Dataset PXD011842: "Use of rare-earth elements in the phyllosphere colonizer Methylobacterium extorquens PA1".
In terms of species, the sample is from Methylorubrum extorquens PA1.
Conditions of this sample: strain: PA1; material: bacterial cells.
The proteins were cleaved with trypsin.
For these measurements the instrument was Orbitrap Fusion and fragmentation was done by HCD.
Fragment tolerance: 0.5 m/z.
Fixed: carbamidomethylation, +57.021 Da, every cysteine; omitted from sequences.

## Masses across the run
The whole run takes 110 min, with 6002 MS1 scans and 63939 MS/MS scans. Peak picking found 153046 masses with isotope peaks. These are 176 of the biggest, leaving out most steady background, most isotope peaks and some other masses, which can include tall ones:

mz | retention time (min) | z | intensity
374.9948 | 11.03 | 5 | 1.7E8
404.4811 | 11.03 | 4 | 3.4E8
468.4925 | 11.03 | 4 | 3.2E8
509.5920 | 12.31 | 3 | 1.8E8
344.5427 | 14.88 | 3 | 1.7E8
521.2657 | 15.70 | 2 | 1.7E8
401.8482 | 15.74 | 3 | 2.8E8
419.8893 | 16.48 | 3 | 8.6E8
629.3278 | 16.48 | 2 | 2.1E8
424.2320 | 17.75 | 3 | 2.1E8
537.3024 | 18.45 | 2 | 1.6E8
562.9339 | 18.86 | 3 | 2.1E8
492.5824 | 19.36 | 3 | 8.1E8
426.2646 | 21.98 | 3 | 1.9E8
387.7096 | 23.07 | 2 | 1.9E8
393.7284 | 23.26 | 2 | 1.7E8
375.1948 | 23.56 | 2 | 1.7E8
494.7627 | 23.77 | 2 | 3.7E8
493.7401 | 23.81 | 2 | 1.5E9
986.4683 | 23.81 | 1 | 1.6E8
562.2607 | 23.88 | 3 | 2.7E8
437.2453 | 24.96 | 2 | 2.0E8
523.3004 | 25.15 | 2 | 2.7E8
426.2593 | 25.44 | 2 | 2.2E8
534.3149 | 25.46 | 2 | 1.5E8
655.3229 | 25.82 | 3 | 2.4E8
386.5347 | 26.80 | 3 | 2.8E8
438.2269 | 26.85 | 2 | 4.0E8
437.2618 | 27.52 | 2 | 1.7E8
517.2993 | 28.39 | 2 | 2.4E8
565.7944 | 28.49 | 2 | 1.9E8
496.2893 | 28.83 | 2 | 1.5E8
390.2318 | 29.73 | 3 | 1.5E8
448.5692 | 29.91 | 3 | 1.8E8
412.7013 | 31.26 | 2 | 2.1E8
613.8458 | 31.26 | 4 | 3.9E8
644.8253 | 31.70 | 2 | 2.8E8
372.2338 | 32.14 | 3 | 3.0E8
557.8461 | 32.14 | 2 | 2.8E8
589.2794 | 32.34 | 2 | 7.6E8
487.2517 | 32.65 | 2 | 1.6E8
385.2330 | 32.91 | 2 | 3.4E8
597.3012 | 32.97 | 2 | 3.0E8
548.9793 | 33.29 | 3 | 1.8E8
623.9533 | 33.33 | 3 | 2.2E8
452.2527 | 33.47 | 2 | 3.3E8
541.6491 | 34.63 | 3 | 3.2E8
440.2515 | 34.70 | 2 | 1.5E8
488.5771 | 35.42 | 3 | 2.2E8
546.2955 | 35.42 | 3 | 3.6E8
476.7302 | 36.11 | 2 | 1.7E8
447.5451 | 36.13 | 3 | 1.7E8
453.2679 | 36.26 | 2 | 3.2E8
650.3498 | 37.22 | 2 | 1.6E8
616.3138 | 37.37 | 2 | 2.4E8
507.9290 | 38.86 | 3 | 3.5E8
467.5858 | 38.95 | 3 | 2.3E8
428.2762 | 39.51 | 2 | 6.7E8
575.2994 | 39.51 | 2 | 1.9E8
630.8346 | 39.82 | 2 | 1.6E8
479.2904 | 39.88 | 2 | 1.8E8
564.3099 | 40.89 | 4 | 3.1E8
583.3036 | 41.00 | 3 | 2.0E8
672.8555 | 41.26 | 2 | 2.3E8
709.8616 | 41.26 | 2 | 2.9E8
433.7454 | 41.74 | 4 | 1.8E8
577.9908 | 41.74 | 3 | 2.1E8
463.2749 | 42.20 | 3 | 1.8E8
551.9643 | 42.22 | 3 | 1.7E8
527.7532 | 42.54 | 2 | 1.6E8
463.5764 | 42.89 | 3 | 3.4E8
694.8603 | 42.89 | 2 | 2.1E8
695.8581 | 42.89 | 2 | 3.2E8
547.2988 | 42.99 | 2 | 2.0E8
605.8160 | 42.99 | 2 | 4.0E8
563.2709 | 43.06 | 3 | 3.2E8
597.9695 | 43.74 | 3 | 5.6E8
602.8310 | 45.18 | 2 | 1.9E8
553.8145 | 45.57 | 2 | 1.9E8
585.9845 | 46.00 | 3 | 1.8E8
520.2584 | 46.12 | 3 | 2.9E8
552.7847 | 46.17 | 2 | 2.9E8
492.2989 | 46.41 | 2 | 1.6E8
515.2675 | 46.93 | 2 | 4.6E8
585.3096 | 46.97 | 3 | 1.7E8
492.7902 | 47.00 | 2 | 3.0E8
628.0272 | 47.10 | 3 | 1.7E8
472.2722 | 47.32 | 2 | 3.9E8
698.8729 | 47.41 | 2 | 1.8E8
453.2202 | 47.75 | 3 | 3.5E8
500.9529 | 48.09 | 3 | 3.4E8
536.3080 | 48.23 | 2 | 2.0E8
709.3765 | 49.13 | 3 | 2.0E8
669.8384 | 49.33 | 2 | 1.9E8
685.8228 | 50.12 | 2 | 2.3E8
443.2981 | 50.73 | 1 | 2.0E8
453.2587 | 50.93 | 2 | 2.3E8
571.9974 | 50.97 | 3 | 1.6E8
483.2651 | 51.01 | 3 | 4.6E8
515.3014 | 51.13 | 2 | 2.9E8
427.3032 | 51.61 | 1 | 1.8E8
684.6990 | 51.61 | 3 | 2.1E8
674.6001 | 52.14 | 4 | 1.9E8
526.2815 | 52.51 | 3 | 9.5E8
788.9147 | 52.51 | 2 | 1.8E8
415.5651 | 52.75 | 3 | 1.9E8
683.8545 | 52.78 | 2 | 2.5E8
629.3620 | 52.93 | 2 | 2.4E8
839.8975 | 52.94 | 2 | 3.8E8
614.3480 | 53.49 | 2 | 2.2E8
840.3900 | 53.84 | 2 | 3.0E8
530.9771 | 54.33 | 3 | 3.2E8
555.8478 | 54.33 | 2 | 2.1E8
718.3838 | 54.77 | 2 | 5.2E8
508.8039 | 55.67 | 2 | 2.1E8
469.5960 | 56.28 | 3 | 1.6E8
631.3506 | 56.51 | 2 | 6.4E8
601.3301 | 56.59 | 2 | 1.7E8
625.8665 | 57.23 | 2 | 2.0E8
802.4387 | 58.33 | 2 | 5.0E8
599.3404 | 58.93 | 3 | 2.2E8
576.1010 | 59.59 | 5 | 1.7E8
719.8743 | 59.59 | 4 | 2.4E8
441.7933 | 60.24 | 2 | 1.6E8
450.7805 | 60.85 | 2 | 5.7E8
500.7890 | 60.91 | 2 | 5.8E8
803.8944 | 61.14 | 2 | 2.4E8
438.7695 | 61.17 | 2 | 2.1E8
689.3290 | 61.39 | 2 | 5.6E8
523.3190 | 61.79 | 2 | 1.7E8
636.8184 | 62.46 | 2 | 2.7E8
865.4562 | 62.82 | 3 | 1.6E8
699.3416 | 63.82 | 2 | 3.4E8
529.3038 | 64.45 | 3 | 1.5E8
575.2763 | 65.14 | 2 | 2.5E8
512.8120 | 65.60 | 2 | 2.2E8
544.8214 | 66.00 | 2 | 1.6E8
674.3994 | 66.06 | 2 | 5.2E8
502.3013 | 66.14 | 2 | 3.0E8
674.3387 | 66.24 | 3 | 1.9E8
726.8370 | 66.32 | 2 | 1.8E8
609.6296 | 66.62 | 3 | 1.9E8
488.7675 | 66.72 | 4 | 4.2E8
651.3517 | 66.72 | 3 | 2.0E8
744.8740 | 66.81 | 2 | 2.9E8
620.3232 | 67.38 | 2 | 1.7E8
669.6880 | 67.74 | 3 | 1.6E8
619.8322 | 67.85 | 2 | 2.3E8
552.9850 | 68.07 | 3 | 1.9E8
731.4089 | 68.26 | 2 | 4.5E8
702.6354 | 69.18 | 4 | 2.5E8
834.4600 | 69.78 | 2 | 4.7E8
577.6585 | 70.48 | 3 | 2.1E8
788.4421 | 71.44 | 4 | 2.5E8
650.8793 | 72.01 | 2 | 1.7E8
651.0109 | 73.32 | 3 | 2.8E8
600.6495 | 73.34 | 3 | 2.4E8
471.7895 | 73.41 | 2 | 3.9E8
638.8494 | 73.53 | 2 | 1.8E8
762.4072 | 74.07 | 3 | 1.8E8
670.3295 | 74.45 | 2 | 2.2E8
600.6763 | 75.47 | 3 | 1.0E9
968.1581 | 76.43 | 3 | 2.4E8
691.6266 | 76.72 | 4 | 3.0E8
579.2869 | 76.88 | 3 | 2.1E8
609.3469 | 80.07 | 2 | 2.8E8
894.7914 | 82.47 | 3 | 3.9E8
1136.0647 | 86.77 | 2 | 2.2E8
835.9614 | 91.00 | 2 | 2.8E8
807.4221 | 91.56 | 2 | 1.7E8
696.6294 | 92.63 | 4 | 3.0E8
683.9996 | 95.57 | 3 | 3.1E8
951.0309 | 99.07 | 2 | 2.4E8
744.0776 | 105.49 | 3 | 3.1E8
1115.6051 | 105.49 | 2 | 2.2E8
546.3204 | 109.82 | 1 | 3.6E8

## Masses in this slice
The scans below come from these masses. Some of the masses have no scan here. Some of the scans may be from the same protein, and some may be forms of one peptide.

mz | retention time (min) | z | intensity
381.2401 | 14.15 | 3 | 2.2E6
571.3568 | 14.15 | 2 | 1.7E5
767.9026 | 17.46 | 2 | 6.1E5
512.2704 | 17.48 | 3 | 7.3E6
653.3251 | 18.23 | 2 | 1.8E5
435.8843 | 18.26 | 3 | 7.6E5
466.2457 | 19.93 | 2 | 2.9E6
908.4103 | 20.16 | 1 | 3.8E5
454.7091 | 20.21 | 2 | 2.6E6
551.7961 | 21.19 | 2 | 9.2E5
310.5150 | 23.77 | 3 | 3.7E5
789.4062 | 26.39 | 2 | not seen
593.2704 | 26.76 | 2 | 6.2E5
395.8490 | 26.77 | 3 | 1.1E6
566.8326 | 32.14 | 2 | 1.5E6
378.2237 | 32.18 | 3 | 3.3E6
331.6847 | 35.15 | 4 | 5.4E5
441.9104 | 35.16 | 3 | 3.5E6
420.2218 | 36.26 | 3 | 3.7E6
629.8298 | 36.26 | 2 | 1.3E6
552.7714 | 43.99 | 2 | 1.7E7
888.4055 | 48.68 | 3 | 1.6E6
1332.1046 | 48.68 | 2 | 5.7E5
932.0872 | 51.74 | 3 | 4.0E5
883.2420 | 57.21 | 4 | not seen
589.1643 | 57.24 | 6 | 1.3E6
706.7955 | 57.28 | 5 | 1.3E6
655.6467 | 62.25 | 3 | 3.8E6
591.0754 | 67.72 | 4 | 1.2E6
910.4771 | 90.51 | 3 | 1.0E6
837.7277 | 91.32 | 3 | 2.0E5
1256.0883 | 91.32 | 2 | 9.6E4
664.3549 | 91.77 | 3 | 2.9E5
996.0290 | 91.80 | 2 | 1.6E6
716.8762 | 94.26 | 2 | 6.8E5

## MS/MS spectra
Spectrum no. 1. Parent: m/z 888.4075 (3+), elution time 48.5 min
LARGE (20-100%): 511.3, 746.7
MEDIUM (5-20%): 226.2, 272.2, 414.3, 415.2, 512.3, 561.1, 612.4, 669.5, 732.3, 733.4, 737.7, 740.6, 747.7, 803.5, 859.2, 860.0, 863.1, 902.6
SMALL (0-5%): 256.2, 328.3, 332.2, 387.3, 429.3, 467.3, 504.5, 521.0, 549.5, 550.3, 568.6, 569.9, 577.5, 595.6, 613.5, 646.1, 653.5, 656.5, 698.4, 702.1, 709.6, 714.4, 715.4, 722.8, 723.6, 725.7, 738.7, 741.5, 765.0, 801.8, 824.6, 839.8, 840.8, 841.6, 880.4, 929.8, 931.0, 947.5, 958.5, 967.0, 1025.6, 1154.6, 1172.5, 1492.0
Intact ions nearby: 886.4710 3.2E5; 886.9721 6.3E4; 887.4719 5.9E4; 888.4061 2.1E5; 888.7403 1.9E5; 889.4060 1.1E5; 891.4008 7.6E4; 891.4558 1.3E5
Marked peaks: y2 (272.2); y4 (414.3); y5 (511.3); y6 (612.4); y7 (740.6); y10 (1025.6); y13++ (669.5); y15++ (746.7); y17++ (859.2); y18++ (902.6); b3 (332.2); b4 (429.3); b7 (732.3); b8 (803.5); b10 (947.5); b12 (1172.5); b12-H2O (1154.6); y5 isotope (512.3); y6 isotope (613.5); y7 isotope (741.5)
Match: SEDPDGMAGSPQPGPSQGEVQTPAAPR, very strong, 99%
Protein: tRNA threonylcarbamoyladenosine biosynthesis protein TsaE (tsaE, A0AAX3WDT5, Methylorubrum extorquens)

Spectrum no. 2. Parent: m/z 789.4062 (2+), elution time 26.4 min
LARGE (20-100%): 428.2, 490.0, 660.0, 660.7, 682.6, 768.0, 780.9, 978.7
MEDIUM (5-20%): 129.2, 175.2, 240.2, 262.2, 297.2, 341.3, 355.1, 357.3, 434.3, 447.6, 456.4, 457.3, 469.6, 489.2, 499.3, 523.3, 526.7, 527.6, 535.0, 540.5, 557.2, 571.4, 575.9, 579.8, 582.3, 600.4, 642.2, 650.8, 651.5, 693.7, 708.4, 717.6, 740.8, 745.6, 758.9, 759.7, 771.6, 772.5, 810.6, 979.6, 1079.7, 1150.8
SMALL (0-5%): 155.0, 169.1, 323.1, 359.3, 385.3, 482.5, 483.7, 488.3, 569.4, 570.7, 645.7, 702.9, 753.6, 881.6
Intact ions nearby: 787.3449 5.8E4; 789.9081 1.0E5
Marked peaks: y1 (175.2); y4 (457.3); y6 (682.6); y7 (810.6); y8 (881.6); y9 (978.7); y9++ (490.0); y10 (1079.7); y10++ (540.5); y11 (1150.8); y11++ (575.9); y13++ (660.0); y14++ (717.6); b3 (357.3); b4 (428.2); b5 (499.3); b6 (600.4); b6-H2O (582.3); y9 isotope (979.6)
Match: [Carbamyl]-TDPAATPAQPKPNAR, strong, 90%
Protein: Transcription antitermination protein NusB (nusB, A0A1S1P250, Methylorubrum extorquens)

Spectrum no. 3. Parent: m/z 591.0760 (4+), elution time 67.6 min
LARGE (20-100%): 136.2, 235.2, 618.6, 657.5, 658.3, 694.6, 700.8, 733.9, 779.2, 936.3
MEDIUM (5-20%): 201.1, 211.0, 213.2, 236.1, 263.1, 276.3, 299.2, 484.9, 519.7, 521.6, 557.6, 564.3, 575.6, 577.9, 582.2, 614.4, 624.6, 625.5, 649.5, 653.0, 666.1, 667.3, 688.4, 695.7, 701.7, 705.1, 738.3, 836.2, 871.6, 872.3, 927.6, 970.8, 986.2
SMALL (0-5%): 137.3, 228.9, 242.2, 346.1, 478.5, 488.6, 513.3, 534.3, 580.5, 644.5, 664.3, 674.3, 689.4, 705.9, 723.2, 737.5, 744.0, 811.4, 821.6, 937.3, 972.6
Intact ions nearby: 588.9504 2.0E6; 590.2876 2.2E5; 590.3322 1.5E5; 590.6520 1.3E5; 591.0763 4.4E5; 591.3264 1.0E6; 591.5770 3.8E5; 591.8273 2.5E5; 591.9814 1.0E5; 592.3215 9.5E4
Marked peaks: no ion series assigned
Match: unassigned

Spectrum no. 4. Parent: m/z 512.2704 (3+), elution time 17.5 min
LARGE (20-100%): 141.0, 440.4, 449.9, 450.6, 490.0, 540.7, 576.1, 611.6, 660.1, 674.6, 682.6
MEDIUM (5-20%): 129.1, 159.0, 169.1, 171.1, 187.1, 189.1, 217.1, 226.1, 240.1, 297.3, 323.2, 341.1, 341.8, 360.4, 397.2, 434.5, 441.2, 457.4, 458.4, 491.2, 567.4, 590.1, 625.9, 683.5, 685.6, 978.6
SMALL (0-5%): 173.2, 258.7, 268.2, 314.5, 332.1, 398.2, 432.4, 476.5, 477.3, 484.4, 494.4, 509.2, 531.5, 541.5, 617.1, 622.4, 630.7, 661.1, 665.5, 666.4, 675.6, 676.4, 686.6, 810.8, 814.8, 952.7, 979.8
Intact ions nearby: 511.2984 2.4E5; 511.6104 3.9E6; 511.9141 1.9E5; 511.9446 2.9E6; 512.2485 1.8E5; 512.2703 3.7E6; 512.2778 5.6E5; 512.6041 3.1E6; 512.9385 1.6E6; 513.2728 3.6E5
Compared with scan 2, the neutral mass is about 43.01 Da lighter. Recurring here: that scan's y4, y6, y9, y9++, y10++, y11++ and y13++.
Marked peaks: y3 (360.4); y4 (457.4); y6 (682.6); y8++ (441.2); y9 (978.6); y9++ (490.0); y10++ (540.7); y11++ (576.1); y12++ (611.6); y13++ (660.1); y13+++ (440.4); b2 (217.1); y6-NH3 (665.5); y13-H2O+++ (434.5); a2 (189.1); y4 isotope (458.4); y6 isotope (683.5)
Match: TDPAATPAQPKPNAR, very strong, 99%
Protein: Transcription antitermination protein NusB (nusB, A0A1S1P250, Methylorubrum extorquens)

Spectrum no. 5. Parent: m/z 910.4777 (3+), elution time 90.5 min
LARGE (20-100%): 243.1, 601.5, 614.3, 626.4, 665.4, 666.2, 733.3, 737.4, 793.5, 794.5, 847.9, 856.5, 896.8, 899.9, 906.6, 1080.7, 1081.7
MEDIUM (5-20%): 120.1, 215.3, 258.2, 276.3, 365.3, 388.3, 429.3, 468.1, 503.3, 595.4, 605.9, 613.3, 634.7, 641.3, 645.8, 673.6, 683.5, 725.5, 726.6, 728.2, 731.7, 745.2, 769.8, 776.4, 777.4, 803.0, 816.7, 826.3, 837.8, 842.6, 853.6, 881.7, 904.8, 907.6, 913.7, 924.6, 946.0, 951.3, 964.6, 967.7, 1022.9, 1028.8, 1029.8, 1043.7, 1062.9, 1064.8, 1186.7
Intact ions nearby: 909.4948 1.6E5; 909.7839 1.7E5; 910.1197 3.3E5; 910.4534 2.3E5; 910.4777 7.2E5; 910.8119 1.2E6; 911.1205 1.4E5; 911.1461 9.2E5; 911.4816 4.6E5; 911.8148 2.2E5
Marked peaks: y2 (276.3); y5 (665.4); y6 (793.5); y7 (906.6); y12++ (733.3); b2 (243.1); b10 (1080.7); y3-NH3 (388.3); a2 (215.3); prec-H2O+++ (904.8); immonium F (120.1); y6 isotope (794.5); y7 isotope (907.6)
Match: ELAGDPRLEVPSPTFTLIQPYETR, strong, 90%
Protein: tRNA threonylcarbamoyladenosine biosynthesis protein TsaE (tsaE, A0AAX3WDT5, Methylorubrum extorquens)

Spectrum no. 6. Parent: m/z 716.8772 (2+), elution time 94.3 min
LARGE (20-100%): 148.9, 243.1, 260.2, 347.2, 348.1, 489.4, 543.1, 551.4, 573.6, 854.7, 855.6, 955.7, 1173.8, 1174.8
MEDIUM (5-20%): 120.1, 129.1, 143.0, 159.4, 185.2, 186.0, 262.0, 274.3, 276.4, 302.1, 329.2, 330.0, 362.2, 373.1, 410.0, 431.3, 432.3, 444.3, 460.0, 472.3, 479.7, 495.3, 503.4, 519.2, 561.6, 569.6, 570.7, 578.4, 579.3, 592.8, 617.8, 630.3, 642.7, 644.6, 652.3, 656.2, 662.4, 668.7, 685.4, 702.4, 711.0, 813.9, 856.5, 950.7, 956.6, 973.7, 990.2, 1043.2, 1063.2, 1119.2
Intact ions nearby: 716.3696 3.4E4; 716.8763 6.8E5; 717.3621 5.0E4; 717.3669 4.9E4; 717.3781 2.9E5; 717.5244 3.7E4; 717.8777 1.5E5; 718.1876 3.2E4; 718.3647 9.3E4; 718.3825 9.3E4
Marked peaks: no ion series assigned
Match: no reliable match

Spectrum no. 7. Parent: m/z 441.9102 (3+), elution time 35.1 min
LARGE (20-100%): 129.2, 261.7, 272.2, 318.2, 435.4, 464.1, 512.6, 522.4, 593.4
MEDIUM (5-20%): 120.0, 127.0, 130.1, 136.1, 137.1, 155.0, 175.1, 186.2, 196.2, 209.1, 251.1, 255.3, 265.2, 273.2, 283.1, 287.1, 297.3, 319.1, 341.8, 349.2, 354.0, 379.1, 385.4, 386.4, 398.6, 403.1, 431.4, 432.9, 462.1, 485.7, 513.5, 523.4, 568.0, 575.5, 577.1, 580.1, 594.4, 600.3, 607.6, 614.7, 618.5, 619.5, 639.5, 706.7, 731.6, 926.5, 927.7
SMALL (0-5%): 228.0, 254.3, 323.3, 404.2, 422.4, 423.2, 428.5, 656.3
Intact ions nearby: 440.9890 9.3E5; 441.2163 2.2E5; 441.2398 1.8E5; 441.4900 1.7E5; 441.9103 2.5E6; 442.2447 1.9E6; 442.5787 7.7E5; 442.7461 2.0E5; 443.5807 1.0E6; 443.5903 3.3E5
Marked peaks: y1 (175.1); y2 (272.2); y3 (385.4); y4 (522.4); y4++ (261.7); y5 (593.4); y5++ (297.3); y6 (706.7); y6++ (354.0); y7++ (435.4); y8 (926.5); y8++ (464.1); y9++ (512.6); b6 (618.5); b7 (731.6); y2-H2O (254.3); y2-NH3 (255.3); immonium Y (136.1); y4 isotope (523.4); y5 isotope (594.4); b6 isotope (619.5)
Match: DGKPGYLAHLPR, very strong, 99%
Protein: tRNA threonylcarbamoyladenosine biosynthesis protein TsaE (tsaE, A0AAX3WDT5, Methylorubrum extorquens)

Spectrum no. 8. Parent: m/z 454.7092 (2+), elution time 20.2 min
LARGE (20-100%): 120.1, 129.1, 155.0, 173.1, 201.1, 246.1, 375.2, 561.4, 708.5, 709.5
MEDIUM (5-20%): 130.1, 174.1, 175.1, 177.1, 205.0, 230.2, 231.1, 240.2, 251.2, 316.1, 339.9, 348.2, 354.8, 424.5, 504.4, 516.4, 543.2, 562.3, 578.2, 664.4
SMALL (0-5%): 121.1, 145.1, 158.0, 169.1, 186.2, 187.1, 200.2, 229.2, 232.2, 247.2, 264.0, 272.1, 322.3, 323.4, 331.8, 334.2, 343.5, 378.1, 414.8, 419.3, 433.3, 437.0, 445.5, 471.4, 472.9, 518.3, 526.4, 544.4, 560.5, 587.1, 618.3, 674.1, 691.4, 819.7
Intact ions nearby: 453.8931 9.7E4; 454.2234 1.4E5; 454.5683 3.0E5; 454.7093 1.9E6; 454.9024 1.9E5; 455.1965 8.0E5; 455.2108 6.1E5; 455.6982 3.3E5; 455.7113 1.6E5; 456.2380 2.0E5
Marked peaks: y1 (175.1); y2 (246.1); y3 (375.2); y4 (504.4); y5 (561.4); y6 (708.5); y6++ (354.8); b2 (201.1); b3 (348.2); y5-H2O (543.2); y6-NH3 (691.4); a2 (173.1); immonium F (120.1); y5 isotope (562.3); y6 isotope (709.5)
Match: AEFGEEAR, very strong, 99%
Protein: tRNA threonylcarbamoyladenosine biosynthesis protein TsaE (tsaE, A0AAX3WDT5, Methylorubrum extorquens)

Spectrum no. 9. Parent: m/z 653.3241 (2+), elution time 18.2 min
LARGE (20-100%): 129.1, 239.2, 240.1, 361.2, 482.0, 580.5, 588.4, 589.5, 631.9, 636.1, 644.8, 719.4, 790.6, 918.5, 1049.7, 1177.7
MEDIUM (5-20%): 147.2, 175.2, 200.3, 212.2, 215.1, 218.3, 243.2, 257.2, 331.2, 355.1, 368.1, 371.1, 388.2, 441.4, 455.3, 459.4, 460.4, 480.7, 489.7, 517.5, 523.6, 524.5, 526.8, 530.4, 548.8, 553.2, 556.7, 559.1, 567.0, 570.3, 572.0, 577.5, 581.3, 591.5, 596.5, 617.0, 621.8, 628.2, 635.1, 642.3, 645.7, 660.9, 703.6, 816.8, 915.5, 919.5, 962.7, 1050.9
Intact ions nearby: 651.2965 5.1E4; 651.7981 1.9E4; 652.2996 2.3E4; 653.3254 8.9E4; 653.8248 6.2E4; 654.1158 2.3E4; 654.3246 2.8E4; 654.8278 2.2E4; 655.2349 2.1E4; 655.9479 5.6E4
Marked peaks: y1 (175.2); y3 (361.2); y4 (460.4); y5 (588.4); y6 (719.4); y7 (790.6); y8 (918.5); y9 (1049.7); y10 (1177.7); b2 (257.2); b3 (388.2); y10-H2O++ (580.5); b2-H2O (239.2); b5-NH3 or y5-H2O (570.3); prec-H2O++ (644.8); y8 isotope (919.5); y9 isotope (1050.9)
Match: KQMQAMQVGER, very strong, 99%
Protein: Ubiquinol-cytochrome C reductase (BK022_24800, A0A1S1P0I2, Methylorubrum extorquens)

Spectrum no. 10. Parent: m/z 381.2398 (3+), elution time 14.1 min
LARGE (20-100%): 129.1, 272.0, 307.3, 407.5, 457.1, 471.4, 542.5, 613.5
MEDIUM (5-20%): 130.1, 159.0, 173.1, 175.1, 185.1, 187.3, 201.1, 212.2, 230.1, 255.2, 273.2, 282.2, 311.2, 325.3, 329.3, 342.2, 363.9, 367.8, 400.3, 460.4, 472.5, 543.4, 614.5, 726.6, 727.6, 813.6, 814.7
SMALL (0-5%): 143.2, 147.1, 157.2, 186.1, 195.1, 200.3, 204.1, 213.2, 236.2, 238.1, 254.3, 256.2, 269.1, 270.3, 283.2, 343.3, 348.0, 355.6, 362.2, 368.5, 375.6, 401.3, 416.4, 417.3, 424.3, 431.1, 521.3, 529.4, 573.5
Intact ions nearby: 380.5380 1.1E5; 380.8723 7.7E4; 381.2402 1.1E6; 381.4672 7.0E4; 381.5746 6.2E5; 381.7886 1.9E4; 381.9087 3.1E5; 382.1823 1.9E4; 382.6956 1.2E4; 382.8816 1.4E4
Marked peaks: y1 (175.1); y3 (400.3); y4 (471.4); y5 (542.5); y6 (613.5); y6++ (307.3); y7 (726.6); y7++ (363.9); y8 (813.6); y8++ (407.5); y9++ (457.1); b2 (230.1); b3 (329.3); b4 (416.4); b5 (529.4); y2-H2O (254.3); b2-H2O (212.2); y4 isotope (472.5); y5 isotope (543.4); y6 isotope (614.5); y7 isotope (727.6)
Match: TKVSLAAAKPR, very strong, 99%
Protein: Nucleoside diphosphate kinase regulator (rnk, A0AAX3WB71, Methylorubrum extorquens)

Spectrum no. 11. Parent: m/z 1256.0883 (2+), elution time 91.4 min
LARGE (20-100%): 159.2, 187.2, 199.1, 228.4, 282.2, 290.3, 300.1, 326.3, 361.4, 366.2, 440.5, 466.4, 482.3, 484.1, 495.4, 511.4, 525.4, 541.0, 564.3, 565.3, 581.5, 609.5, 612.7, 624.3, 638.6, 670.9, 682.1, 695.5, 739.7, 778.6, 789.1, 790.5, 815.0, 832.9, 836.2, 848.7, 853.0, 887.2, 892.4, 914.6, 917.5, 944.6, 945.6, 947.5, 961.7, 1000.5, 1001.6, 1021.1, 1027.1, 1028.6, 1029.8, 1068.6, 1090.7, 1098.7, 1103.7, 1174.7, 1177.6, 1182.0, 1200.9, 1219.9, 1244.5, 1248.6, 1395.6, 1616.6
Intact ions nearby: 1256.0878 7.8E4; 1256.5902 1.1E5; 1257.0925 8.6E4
Marked peaks: y3 (361.4); y5 (581.5); y6 (638.6); y9 (1000.5); y11 (1200.9); y17++ (944.6); b3 (300.1); b5 (525.4); b6 (624.3); b3-H2O (282.2); immonium W (159.2)
Match: LSVQPVTEAEWATVCAMGGYGER, strong, 90%
Protein: Ubiquinol-cytochrome C reductase (BK022_24800, A0A1S1P0I2, Methylorubrum extorquens)

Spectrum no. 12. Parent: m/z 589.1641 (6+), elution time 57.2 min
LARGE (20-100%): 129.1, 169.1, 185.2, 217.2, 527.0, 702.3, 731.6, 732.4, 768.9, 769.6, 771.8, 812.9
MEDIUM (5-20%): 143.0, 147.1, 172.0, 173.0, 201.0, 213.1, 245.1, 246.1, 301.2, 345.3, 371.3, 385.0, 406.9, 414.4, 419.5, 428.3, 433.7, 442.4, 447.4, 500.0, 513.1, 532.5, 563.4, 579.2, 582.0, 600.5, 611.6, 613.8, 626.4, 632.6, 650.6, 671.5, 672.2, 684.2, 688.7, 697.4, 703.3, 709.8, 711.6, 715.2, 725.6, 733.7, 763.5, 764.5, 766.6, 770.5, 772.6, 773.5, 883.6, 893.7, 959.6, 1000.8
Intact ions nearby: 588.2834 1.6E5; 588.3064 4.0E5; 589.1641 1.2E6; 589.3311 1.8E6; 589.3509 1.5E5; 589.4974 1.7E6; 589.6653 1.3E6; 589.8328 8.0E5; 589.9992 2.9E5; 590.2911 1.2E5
Marked peaks: y1 (147.1); y3 (345.3); y7 (763.5); y10++ (532.5); y15++ (771.8); y20+++ (702.3); y22+++ (768.9); b2 (213.1); b7 (711.6); b8++ (406.9); b9 (883.6); b9++ (442.4); b12++ (613.8); b21+++ (715.2); y1-H2O (129.1); a2 (185.2)
Match: LVKPSGETAVLMISPPRPDGPPVKDGKPYSAVVK, strong, 90%
Protein: tRNA threonylcarbamoyladenosine biosynthesis protein TsaE (tsaE, A0AAX3WDT5, Methylorubrum extorquens)

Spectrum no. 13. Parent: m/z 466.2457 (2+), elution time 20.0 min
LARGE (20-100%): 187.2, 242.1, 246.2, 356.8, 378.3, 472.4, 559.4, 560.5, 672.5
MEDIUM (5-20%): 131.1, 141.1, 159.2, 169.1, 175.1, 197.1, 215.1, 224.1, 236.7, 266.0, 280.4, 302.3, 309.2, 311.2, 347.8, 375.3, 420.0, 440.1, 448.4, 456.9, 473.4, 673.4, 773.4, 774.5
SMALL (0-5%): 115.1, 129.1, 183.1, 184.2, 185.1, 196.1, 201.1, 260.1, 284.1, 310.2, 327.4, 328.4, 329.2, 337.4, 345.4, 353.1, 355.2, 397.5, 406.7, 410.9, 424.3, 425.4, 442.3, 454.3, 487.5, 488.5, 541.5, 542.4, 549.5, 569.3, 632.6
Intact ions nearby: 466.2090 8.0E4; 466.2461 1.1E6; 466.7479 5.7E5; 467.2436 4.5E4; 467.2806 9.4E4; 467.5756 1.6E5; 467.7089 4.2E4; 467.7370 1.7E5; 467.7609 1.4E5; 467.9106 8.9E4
Marked peaks: y1 (175.1); y2 (246.2); y3 (375.3); y4 (472.4); y4++ (236.7); y5 (559.4); y6 (672.5); y7 (773.4); b2 (159.2); y4-H2O (454.3); y7-H2O++ (378.3); b2-H2O (141.1); b5-H2O (442.3); y4 isotope (473.4); y5 isotope (560.5); y6 isotope (673.4); y7 isotope (774.5)
Match: GTTLSPEAR, very strong, 99%
Protein: tRNA threonylcarbamoyladenosine biosynthesis protein TsaE (tsaE, A0AAX3WDT5, Methylorubrum extorquens)

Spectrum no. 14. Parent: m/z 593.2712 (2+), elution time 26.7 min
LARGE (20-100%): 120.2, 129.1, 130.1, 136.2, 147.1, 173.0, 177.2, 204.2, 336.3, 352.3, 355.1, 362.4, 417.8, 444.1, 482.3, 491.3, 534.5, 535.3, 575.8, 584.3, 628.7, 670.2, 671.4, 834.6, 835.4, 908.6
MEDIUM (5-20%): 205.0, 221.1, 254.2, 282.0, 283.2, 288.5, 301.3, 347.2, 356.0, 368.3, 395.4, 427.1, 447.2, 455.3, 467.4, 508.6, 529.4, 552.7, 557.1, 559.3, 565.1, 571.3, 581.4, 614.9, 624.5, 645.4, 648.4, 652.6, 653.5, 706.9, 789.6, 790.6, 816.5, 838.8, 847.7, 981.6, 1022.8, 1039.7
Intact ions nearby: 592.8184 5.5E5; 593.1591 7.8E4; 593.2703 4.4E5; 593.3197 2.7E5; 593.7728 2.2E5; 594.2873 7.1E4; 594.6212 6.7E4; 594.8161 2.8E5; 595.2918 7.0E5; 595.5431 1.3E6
Marked peaks: y1 (147.1); y2 (204.2); y4 (447.2); y5 (534.5); y6 (671.4); y6++ (336.3); y7 (834.6); y7++ (417.8); y8 (981.6); y8++ (491.3); y9++ (565.1); b3 (352.3); b5 (652.6); b9 (1039.7); y7-H2O (816.5); a2 (177.2); prec-H2O++ (584.3); immonium F (120.2); immonium Y (136.2)
Match: GFFYHSNEGK, very strong, 99%
Protein: Ubiquinol-cytochrome C reductase (BK022_24800, A0A1S1P0I2, Methylorubrum extorquens)

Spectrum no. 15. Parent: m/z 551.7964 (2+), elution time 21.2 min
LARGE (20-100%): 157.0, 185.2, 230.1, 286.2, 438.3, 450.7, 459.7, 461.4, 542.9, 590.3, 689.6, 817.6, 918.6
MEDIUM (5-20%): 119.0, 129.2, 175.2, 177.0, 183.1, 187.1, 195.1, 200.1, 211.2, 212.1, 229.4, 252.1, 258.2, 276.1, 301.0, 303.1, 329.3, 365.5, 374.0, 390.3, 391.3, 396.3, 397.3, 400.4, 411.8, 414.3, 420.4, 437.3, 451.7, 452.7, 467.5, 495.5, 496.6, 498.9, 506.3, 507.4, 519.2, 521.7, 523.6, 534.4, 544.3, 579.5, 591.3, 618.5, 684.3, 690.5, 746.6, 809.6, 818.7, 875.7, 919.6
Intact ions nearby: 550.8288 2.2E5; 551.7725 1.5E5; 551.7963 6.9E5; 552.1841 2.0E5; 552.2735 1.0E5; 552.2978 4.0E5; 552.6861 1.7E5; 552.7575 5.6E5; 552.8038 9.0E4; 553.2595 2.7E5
Marked peaks: y1 (175.2); y3 (390.3); y4 (461.4); y5 (590.3); y6 (689.6); y7 (817.6); y8 (918.6); b2 (185.2); b3 (286.2); b4 (414.3); b4-H2O (396.3); b4-NH3 (397.3); b5-H2O (495.5); a3 (258.2); prec-H2O++ (542.9); y5 isotope (591.3); y6 isotope (690.5); y7 isotope (818.7); y8 isotope (919.6)
Match: AITQVEASQR, very strong, 99%
Protein: Acyl--CoA ligase (KEC54_23375, A0AAX3WD78, Methylorubrum extorquens)

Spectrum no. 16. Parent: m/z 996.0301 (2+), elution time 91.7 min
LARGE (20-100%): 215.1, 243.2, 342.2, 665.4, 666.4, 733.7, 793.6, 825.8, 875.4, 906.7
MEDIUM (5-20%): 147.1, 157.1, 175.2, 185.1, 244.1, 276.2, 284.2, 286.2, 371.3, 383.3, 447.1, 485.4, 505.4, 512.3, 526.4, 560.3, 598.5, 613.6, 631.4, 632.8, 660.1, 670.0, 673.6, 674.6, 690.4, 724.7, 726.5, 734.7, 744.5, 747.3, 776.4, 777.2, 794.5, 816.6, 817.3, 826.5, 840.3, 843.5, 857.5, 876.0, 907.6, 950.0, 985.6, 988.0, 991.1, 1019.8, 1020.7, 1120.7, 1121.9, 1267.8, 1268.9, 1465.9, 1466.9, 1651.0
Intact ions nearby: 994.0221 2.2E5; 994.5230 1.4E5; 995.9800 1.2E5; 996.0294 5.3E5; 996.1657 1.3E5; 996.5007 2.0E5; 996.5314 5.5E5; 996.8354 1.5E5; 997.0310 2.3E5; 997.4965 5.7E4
Against scan 5, the neutral mass is about 738.37 Da lighter. Shared peaks include that scan's y2, y5, y6, y7 and y12++. Moved by the same mass: scan 5's b10 to 342.2 (b3 here).
Marked peaks: y1 (175.2); y2 (276.2); y5 (665.4); y6 (793.6); y7 (906.7); y8 (1019.8); y9 (1120.7); y10 (1267.8); y12 (1465.9); y12++ (733.7); y13++ (777.2); y14++ (825.8); y15++ (875.4); b2 (243.2); b3 (342.2); b5 (526.4); y1-H2O (157.1); y6-NH3 (776.4); y14-H2O++ (816.6); a2 (215.1); a8 (843.5); y5 isotope (666.4); y6 isotope (794.5); y7 isotope (907.6); y8 isotope (1020.7); y10 isotope (1268.9); y12 isotope (1466.9)
Match: LEVPSPTFTLIQPYETR, very strong, 99%
Protein: tRNA threonylcarbamoyladenosine biosynthesis protein TsaE (tsaE, A0AAX3WDT5, Methylorubrum extorquens)

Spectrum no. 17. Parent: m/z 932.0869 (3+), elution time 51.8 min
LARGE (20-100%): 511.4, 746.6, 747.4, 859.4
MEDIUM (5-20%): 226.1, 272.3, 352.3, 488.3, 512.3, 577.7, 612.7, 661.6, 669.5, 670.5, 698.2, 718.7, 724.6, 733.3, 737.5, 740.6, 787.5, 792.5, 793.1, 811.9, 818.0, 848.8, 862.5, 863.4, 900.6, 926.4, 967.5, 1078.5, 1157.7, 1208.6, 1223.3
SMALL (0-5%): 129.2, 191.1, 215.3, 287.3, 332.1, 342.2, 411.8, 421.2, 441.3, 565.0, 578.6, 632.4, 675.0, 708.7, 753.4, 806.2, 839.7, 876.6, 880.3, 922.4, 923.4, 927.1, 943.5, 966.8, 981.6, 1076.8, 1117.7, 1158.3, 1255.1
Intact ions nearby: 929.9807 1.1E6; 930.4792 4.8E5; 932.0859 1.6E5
Relative to scan 1, the neutral mass is about 131.04 Da heavier. Recurring here: that scan's y2, y5, y7, y13++, y15++ and y17++. Moved by the same mass: that scan's b10 to 1078.5 (b11 here).
Marked peaks: y2 (272.3); y5 (511.4); y7 (740.6); y8 (839.7); y13++ (669.5); y14++ (698.2); y15++ (746.6); y17++ (859.4); y20++ (966.8); b11 (1078.5); y15-H2O++ (737.5); y5 isotope (512.3)
Match: MSEDPDGMAGSPQPGPSQGEVQTPAAPR, strong, 90%
Protein: tRNA threonylcarbamoyladenosine biosynthesis protein TsaE (tsaE, A0AAX3WDT5, Methylorubrum extorquens)

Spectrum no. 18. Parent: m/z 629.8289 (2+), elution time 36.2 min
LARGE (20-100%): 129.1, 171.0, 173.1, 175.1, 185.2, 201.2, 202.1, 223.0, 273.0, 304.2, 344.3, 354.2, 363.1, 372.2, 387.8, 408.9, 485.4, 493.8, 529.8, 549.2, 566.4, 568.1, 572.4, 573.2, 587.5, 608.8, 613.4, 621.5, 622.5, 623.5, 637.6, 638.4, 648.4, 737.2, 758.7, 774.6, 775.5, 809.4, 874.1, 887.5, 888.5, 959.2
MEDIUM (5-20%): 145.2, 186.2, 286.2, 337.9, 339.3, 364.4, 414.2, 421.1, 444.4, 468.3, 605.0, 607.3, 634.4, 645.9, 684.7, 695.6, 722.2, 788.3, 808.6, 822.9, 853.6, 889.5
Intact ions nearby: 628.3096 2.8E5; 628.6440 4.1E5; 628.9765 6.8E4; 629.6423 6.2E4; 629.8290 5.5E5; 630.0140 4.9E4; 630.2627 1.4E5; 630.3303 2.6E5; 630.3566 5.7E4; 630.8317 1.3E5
Marked peaks: y1 (175.1); y4 (566.4); y5 (637.6); y6 (774.6); y6++ (387.8); y7 (887.5); y7++ (444.4); y8++ (493.8); y9++ (529.8); b2 (145.2); b3 (202.1); b4 (273.0); b5 (372.2); b6 (485.4); b9 (808.6); b5-H2O (354.2); a5 (344.3)
Match: SGGAVIHADLYR, very strong, 99%
Protein: tRNA threonylcarbamoyladenosine biosynthesis protein TsaE (tsaE, A0AAX3WDT5, Methylorubrum extorquens)

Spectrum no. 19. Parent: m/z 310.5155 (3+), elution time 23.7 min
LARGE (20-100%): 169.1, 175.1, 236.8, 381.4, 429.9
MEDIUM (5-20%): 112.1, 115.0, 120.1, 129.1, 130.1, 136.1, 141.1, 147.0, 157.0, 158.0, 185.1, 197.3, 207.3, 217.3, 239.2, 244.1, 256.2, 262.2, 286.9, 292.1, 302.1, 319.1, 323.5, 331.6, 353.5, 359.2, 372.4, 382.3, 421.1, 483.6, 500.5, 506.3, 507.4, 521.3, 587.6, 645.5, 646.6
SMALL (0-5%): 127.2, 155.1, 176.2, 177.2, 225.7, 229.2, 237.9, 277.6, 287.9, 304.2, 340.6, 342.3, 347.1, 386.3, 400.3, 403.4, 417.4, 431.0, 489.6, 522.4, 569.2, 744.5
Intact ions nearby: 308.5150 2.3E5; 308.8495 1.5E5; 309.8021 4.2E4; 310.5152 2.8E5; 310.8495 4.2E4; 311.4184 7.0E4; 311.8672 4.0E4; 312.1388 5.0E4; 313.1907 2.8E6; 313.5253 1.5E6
Marked peaks: y1 (175.1); y2 (262.2); y3 (359.2); y4 (506.3); y5++ (331.6); y6++ (381.4); y7++ (429.9); b2 (169.1); y1-NH3 (158.0); y2-H2O (244.1); a2 (141.1); immonium F (120.1); y4 isotope (507.4)
Match: APVRFPSR, very strong, 99%
Protein: Acyl--CoA ligase (KEC54_23375, A0AAX3WD78, Methylorubrum extorquens)

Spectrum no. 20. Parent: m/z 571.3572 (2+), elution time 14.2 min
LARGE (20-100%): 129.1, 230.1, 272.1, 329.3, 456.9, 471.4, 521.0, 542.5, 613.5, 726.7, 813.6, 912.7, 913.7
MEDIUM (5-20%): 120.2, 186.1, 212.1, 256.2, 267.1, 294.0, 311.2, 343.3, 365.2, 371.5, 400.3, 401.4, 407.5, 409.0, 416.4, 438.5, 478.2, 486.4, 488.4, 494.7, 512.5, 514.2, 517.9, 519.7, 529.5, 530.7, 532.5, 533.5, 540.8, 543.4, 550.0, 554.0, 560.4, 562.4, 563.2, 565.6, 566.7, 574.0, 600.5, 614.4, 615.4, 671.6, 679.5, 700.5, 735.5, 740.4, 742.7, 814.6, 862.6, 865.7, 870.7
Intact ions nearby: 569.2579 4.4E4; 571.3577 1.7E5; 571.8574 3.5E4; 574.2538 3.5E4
Same neutral mass as scan 10, in a different charge state and at about the same time. Shared peaks include scan 10's y3, y4, y5, y6, y7, y8, y8++ and y9++.
Marked peaks: y2 (272.1); y3 (400.3); y4 (471.4); y5 (542.5); y6 (613.5); y7 (726.7); y8 (813.6); y8++ (407.5); y9 (912.7); y9++ (456.9); y10++ (521.0); b2 (230.1); b3 (329.3); b4 (416.4); b5 (529.5); b6 (600.5); b7 (671.6); b8 (742.7); b9 (870.7); b3-H2O (311.2); prec-H2O++ (562.4); y5 isotope (543.4); y6 isotope (614.4); y8 isotope (814.6); y9 isotope (913.7)
Match: TKVSLAAAKPR, very strong, 99%
Protein: Nucleoside diphosphate kinase regulator (rnk, A0AAX3WB71, Methylorubrum extorquens)

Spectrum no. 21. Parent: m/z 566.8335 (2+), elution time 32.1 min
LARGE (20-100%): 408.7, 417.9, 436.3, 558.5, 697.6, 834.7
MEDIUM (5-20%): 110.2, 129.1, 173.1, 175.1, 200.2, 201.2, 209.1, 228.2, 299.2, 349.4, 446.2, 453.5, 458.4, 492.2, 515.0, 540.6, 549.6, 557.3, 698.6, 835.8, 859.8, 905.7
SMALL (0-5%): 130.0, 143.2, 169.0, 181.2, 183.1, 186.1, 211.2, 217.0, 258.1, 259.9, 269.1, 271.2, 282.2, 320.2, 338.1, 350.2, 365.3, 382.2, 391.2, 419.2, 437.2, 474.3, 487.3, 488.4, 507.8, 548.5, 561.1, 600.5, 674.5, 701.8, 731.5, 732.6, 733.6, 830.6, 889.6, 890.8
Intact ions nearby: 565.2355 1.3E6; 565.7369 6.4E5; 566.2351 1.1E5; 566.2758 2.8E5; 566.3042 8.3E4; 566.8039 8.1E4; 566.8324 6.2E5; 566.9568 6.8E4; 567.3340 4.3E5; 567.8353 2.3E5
Marked peaks: y1 (175.1); y6 (600.5); y7 (697.6); y7++ (349.4); y8 (834.7); y8++ (417.9); y9 (905.7); y9++ (453.5); b2 (228.2); b3 (299.2); b4 (436.3); b9 (859.8); b2-NH3 (211.2); b3-NH3 (282.2); b4-NH3 (419.2); a2 (200.2); a3 (271.2); immonium H (110.2); b4 isotope (437.2); y7 isotope (698.6); y8 isotope (835.8)
Match: NLAHPALAAVR, very strong, 98%
Protein: a variant or close relative of tRNA threonylcarbamoyladenosine biosynthesis protein TsaE (tsaE, A0AAX3WDT5, Methylorubrum extorquens)

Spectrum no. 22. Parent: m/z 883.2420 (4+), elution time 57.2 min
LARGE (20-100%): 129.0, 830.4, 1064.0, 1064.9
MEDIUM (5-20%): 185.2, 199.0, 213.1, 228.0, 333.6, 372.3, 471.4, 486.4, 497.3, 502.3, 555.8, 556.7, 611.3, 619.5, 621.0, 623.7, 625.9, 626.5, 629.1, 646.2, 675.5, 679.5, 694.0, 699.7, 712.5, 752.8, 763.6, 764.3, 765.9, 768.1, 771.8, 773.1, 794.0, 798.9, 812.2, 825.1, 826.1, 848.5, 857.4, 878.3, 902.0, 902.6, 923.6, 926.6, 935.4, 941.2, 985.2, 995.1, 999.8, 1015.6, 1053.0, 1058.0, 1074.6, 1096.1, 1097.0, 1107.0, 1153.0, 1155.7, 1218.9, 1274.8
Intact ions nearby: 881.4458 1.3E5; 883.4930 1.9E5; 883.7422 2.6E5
The same neutral mass as scan 12, at another charge and at about the same time. Recurring here: scan 12's b2, y7 and y15++.
Marked peaks: y6++ (333.6); y7 (763.6); y15++ (771.8); y20++ (1053.0); y21++ (1096.1); y22++ (1153.0); y24++ (1274.8); y31+++ (1064.0); y32+++ (1107.0); b2 (213.1); y1-H2O (129.0); y5-NH3 (486.4); a2 (185.2); a5 (497.3); b19++ or y19-H2O++ (995.1)
Match: LVKPSGETAVLMISPPRPDGPPVKDGKPYSAVVK, strong, 90%
Protein: tRNA threonylcarbamoyladenosine biosynthesis protein TsaE (tsaE, A0AAX3WDT5, Methylorubrum extorquens)

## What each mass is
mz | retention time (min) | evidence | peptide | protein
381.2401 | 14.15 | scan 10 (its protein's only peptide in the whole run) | TKVSLAAAKPR | rnk (rests on one peptide)
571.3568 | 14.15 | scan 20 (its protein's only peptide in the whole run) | TKVSLAAAKPR | rnk (rests on one peptide)
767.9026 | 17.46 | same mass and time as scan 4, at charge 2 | TDPAATPAQPKPNAR | nusB
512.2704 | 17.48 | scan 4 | TDPAATPAQPKPNAR | nusB
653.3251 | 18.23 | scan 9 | KQMQAMQVGER | Ubiquinol-cytochrome C reductase (A0A1S1P0I2)
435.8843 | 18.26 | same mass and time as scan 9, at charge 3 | KQMQAMQVGER | Ubiquinol-cytochrome C reductase (A0A1S1P0I2)
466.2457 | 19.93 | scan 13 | GTTLSPEAR | tsaE
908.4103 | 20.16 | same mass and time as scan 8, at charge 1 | AEFGEEAR | tsaE
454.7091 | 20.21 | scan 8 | AEFGEEAR | tsaE
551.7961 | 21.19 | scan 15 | AITQVEASQR | Acyl--CoA ligase (A0AAX3WD78)
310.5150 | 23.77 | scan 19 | APVRFPSR | Acyl--CoA ligase (A0AAX3WD78)
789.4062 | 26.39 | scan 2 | [Carbamyl]-TDPAATPAQPKPNAR | nusB
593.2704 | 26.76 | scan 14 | GFFYHSNEGK | Ubiquinol-cytochrome C reductase (A0A1S1P0I2)
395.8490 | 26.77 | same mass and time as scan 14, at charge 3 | GFFYHSNEGK | Ubiquinol-cytochrome C reductase (A0A1S1P0I2)
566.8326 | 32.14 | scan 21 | NLAHPALAAVR | a variant or close relative of tsaE
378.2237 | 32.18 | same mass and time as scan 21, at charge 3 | NLAHPALAAVR | a variant or close relative of tsaE
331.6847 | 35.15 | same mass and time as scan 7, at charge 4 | DGKPGYLAHLPR | tsaE
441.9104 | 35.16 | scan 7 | DGKPGYLAHLPR | tsaE
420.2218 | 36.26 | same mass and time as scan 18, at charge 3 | SGGAVIHADLYR | tsaE
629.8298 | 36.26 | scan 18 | SGGAVIHADLYR | tsaE
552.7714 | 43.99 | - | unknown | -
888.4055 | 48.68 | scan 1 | SEDPDGMAGSPQPGPSQGEVQTPAAPR | tsaE
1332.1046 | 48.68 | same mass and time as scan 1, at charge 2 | SEDPDGMAGSPQPGPSQGEVQTPAAPR | tsaE
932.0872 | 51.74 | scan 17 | MSEDPDGMAGSPQPGPSQGEVQTPAAPR | tsaE
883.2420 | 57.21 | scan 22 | LVKPSGETAVLMISPPRPDGPPVKDGKPYSAVVK | tsaE
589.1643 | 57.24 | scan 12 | LVKPSGETAVLMISPPRPDGPPVKDGKPYSAVVK | tsaE
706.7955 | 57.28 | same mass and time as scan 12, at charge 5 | LVKPSGETAVLMISPPRPDGPPVKDGKPYSAVVK | tsaE
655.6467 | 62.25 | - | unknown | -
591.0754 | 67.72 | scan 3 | unknown | -
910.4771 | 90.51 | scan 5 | ELAGDPRLEVPSPTFTLIQPYETR | tsaE
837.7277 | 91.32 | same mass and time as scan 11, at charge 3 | LSVQPVTEAEWATVCAMGGYGER | Ubiquinol-cytochrome C reductase (A0A1S1P0I2)
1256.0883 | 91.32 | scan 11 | LSVQPVTEAEWATVCAMGGYGER | Ubiquinol-cytochrome C reductase (A0A1S1P0I2)
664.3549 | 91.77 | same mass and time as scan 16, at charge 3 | LEVPSPTFTLIQPYETR | tsaE
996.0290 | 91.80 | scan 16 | LEVPSPTFTLIQPYETR | tsaE
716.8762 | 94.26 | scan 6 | unknown | -

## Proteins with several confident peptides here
- Scans 1, 5, 7, 8, 12, 13, 16, 17, 18, 21 and 22: 10 peptides of tRNA threonylcarbamoyladenosine biosynthesis protein TsaE (tsaE, A0AAX3WDT5, Methylorubrum extorquens) or of its close relatives.
- Scans 9, 11 and 14: 3 peptides of Ubiquinol-cytochrome C reductase (BK022_24800, A0A1S1P0I2, Methylorubrum extorquens). These scans cover residues 38-58 and 118-140 of its 140 residues.
- Scans 15 and 19: 2 peptides of Acyl--CoA ligase (KEC54_23375, A0AAX3WD78, Methylorubrum extorquens). These scans cover residues 6-15 and 335-342 of its 466 residues.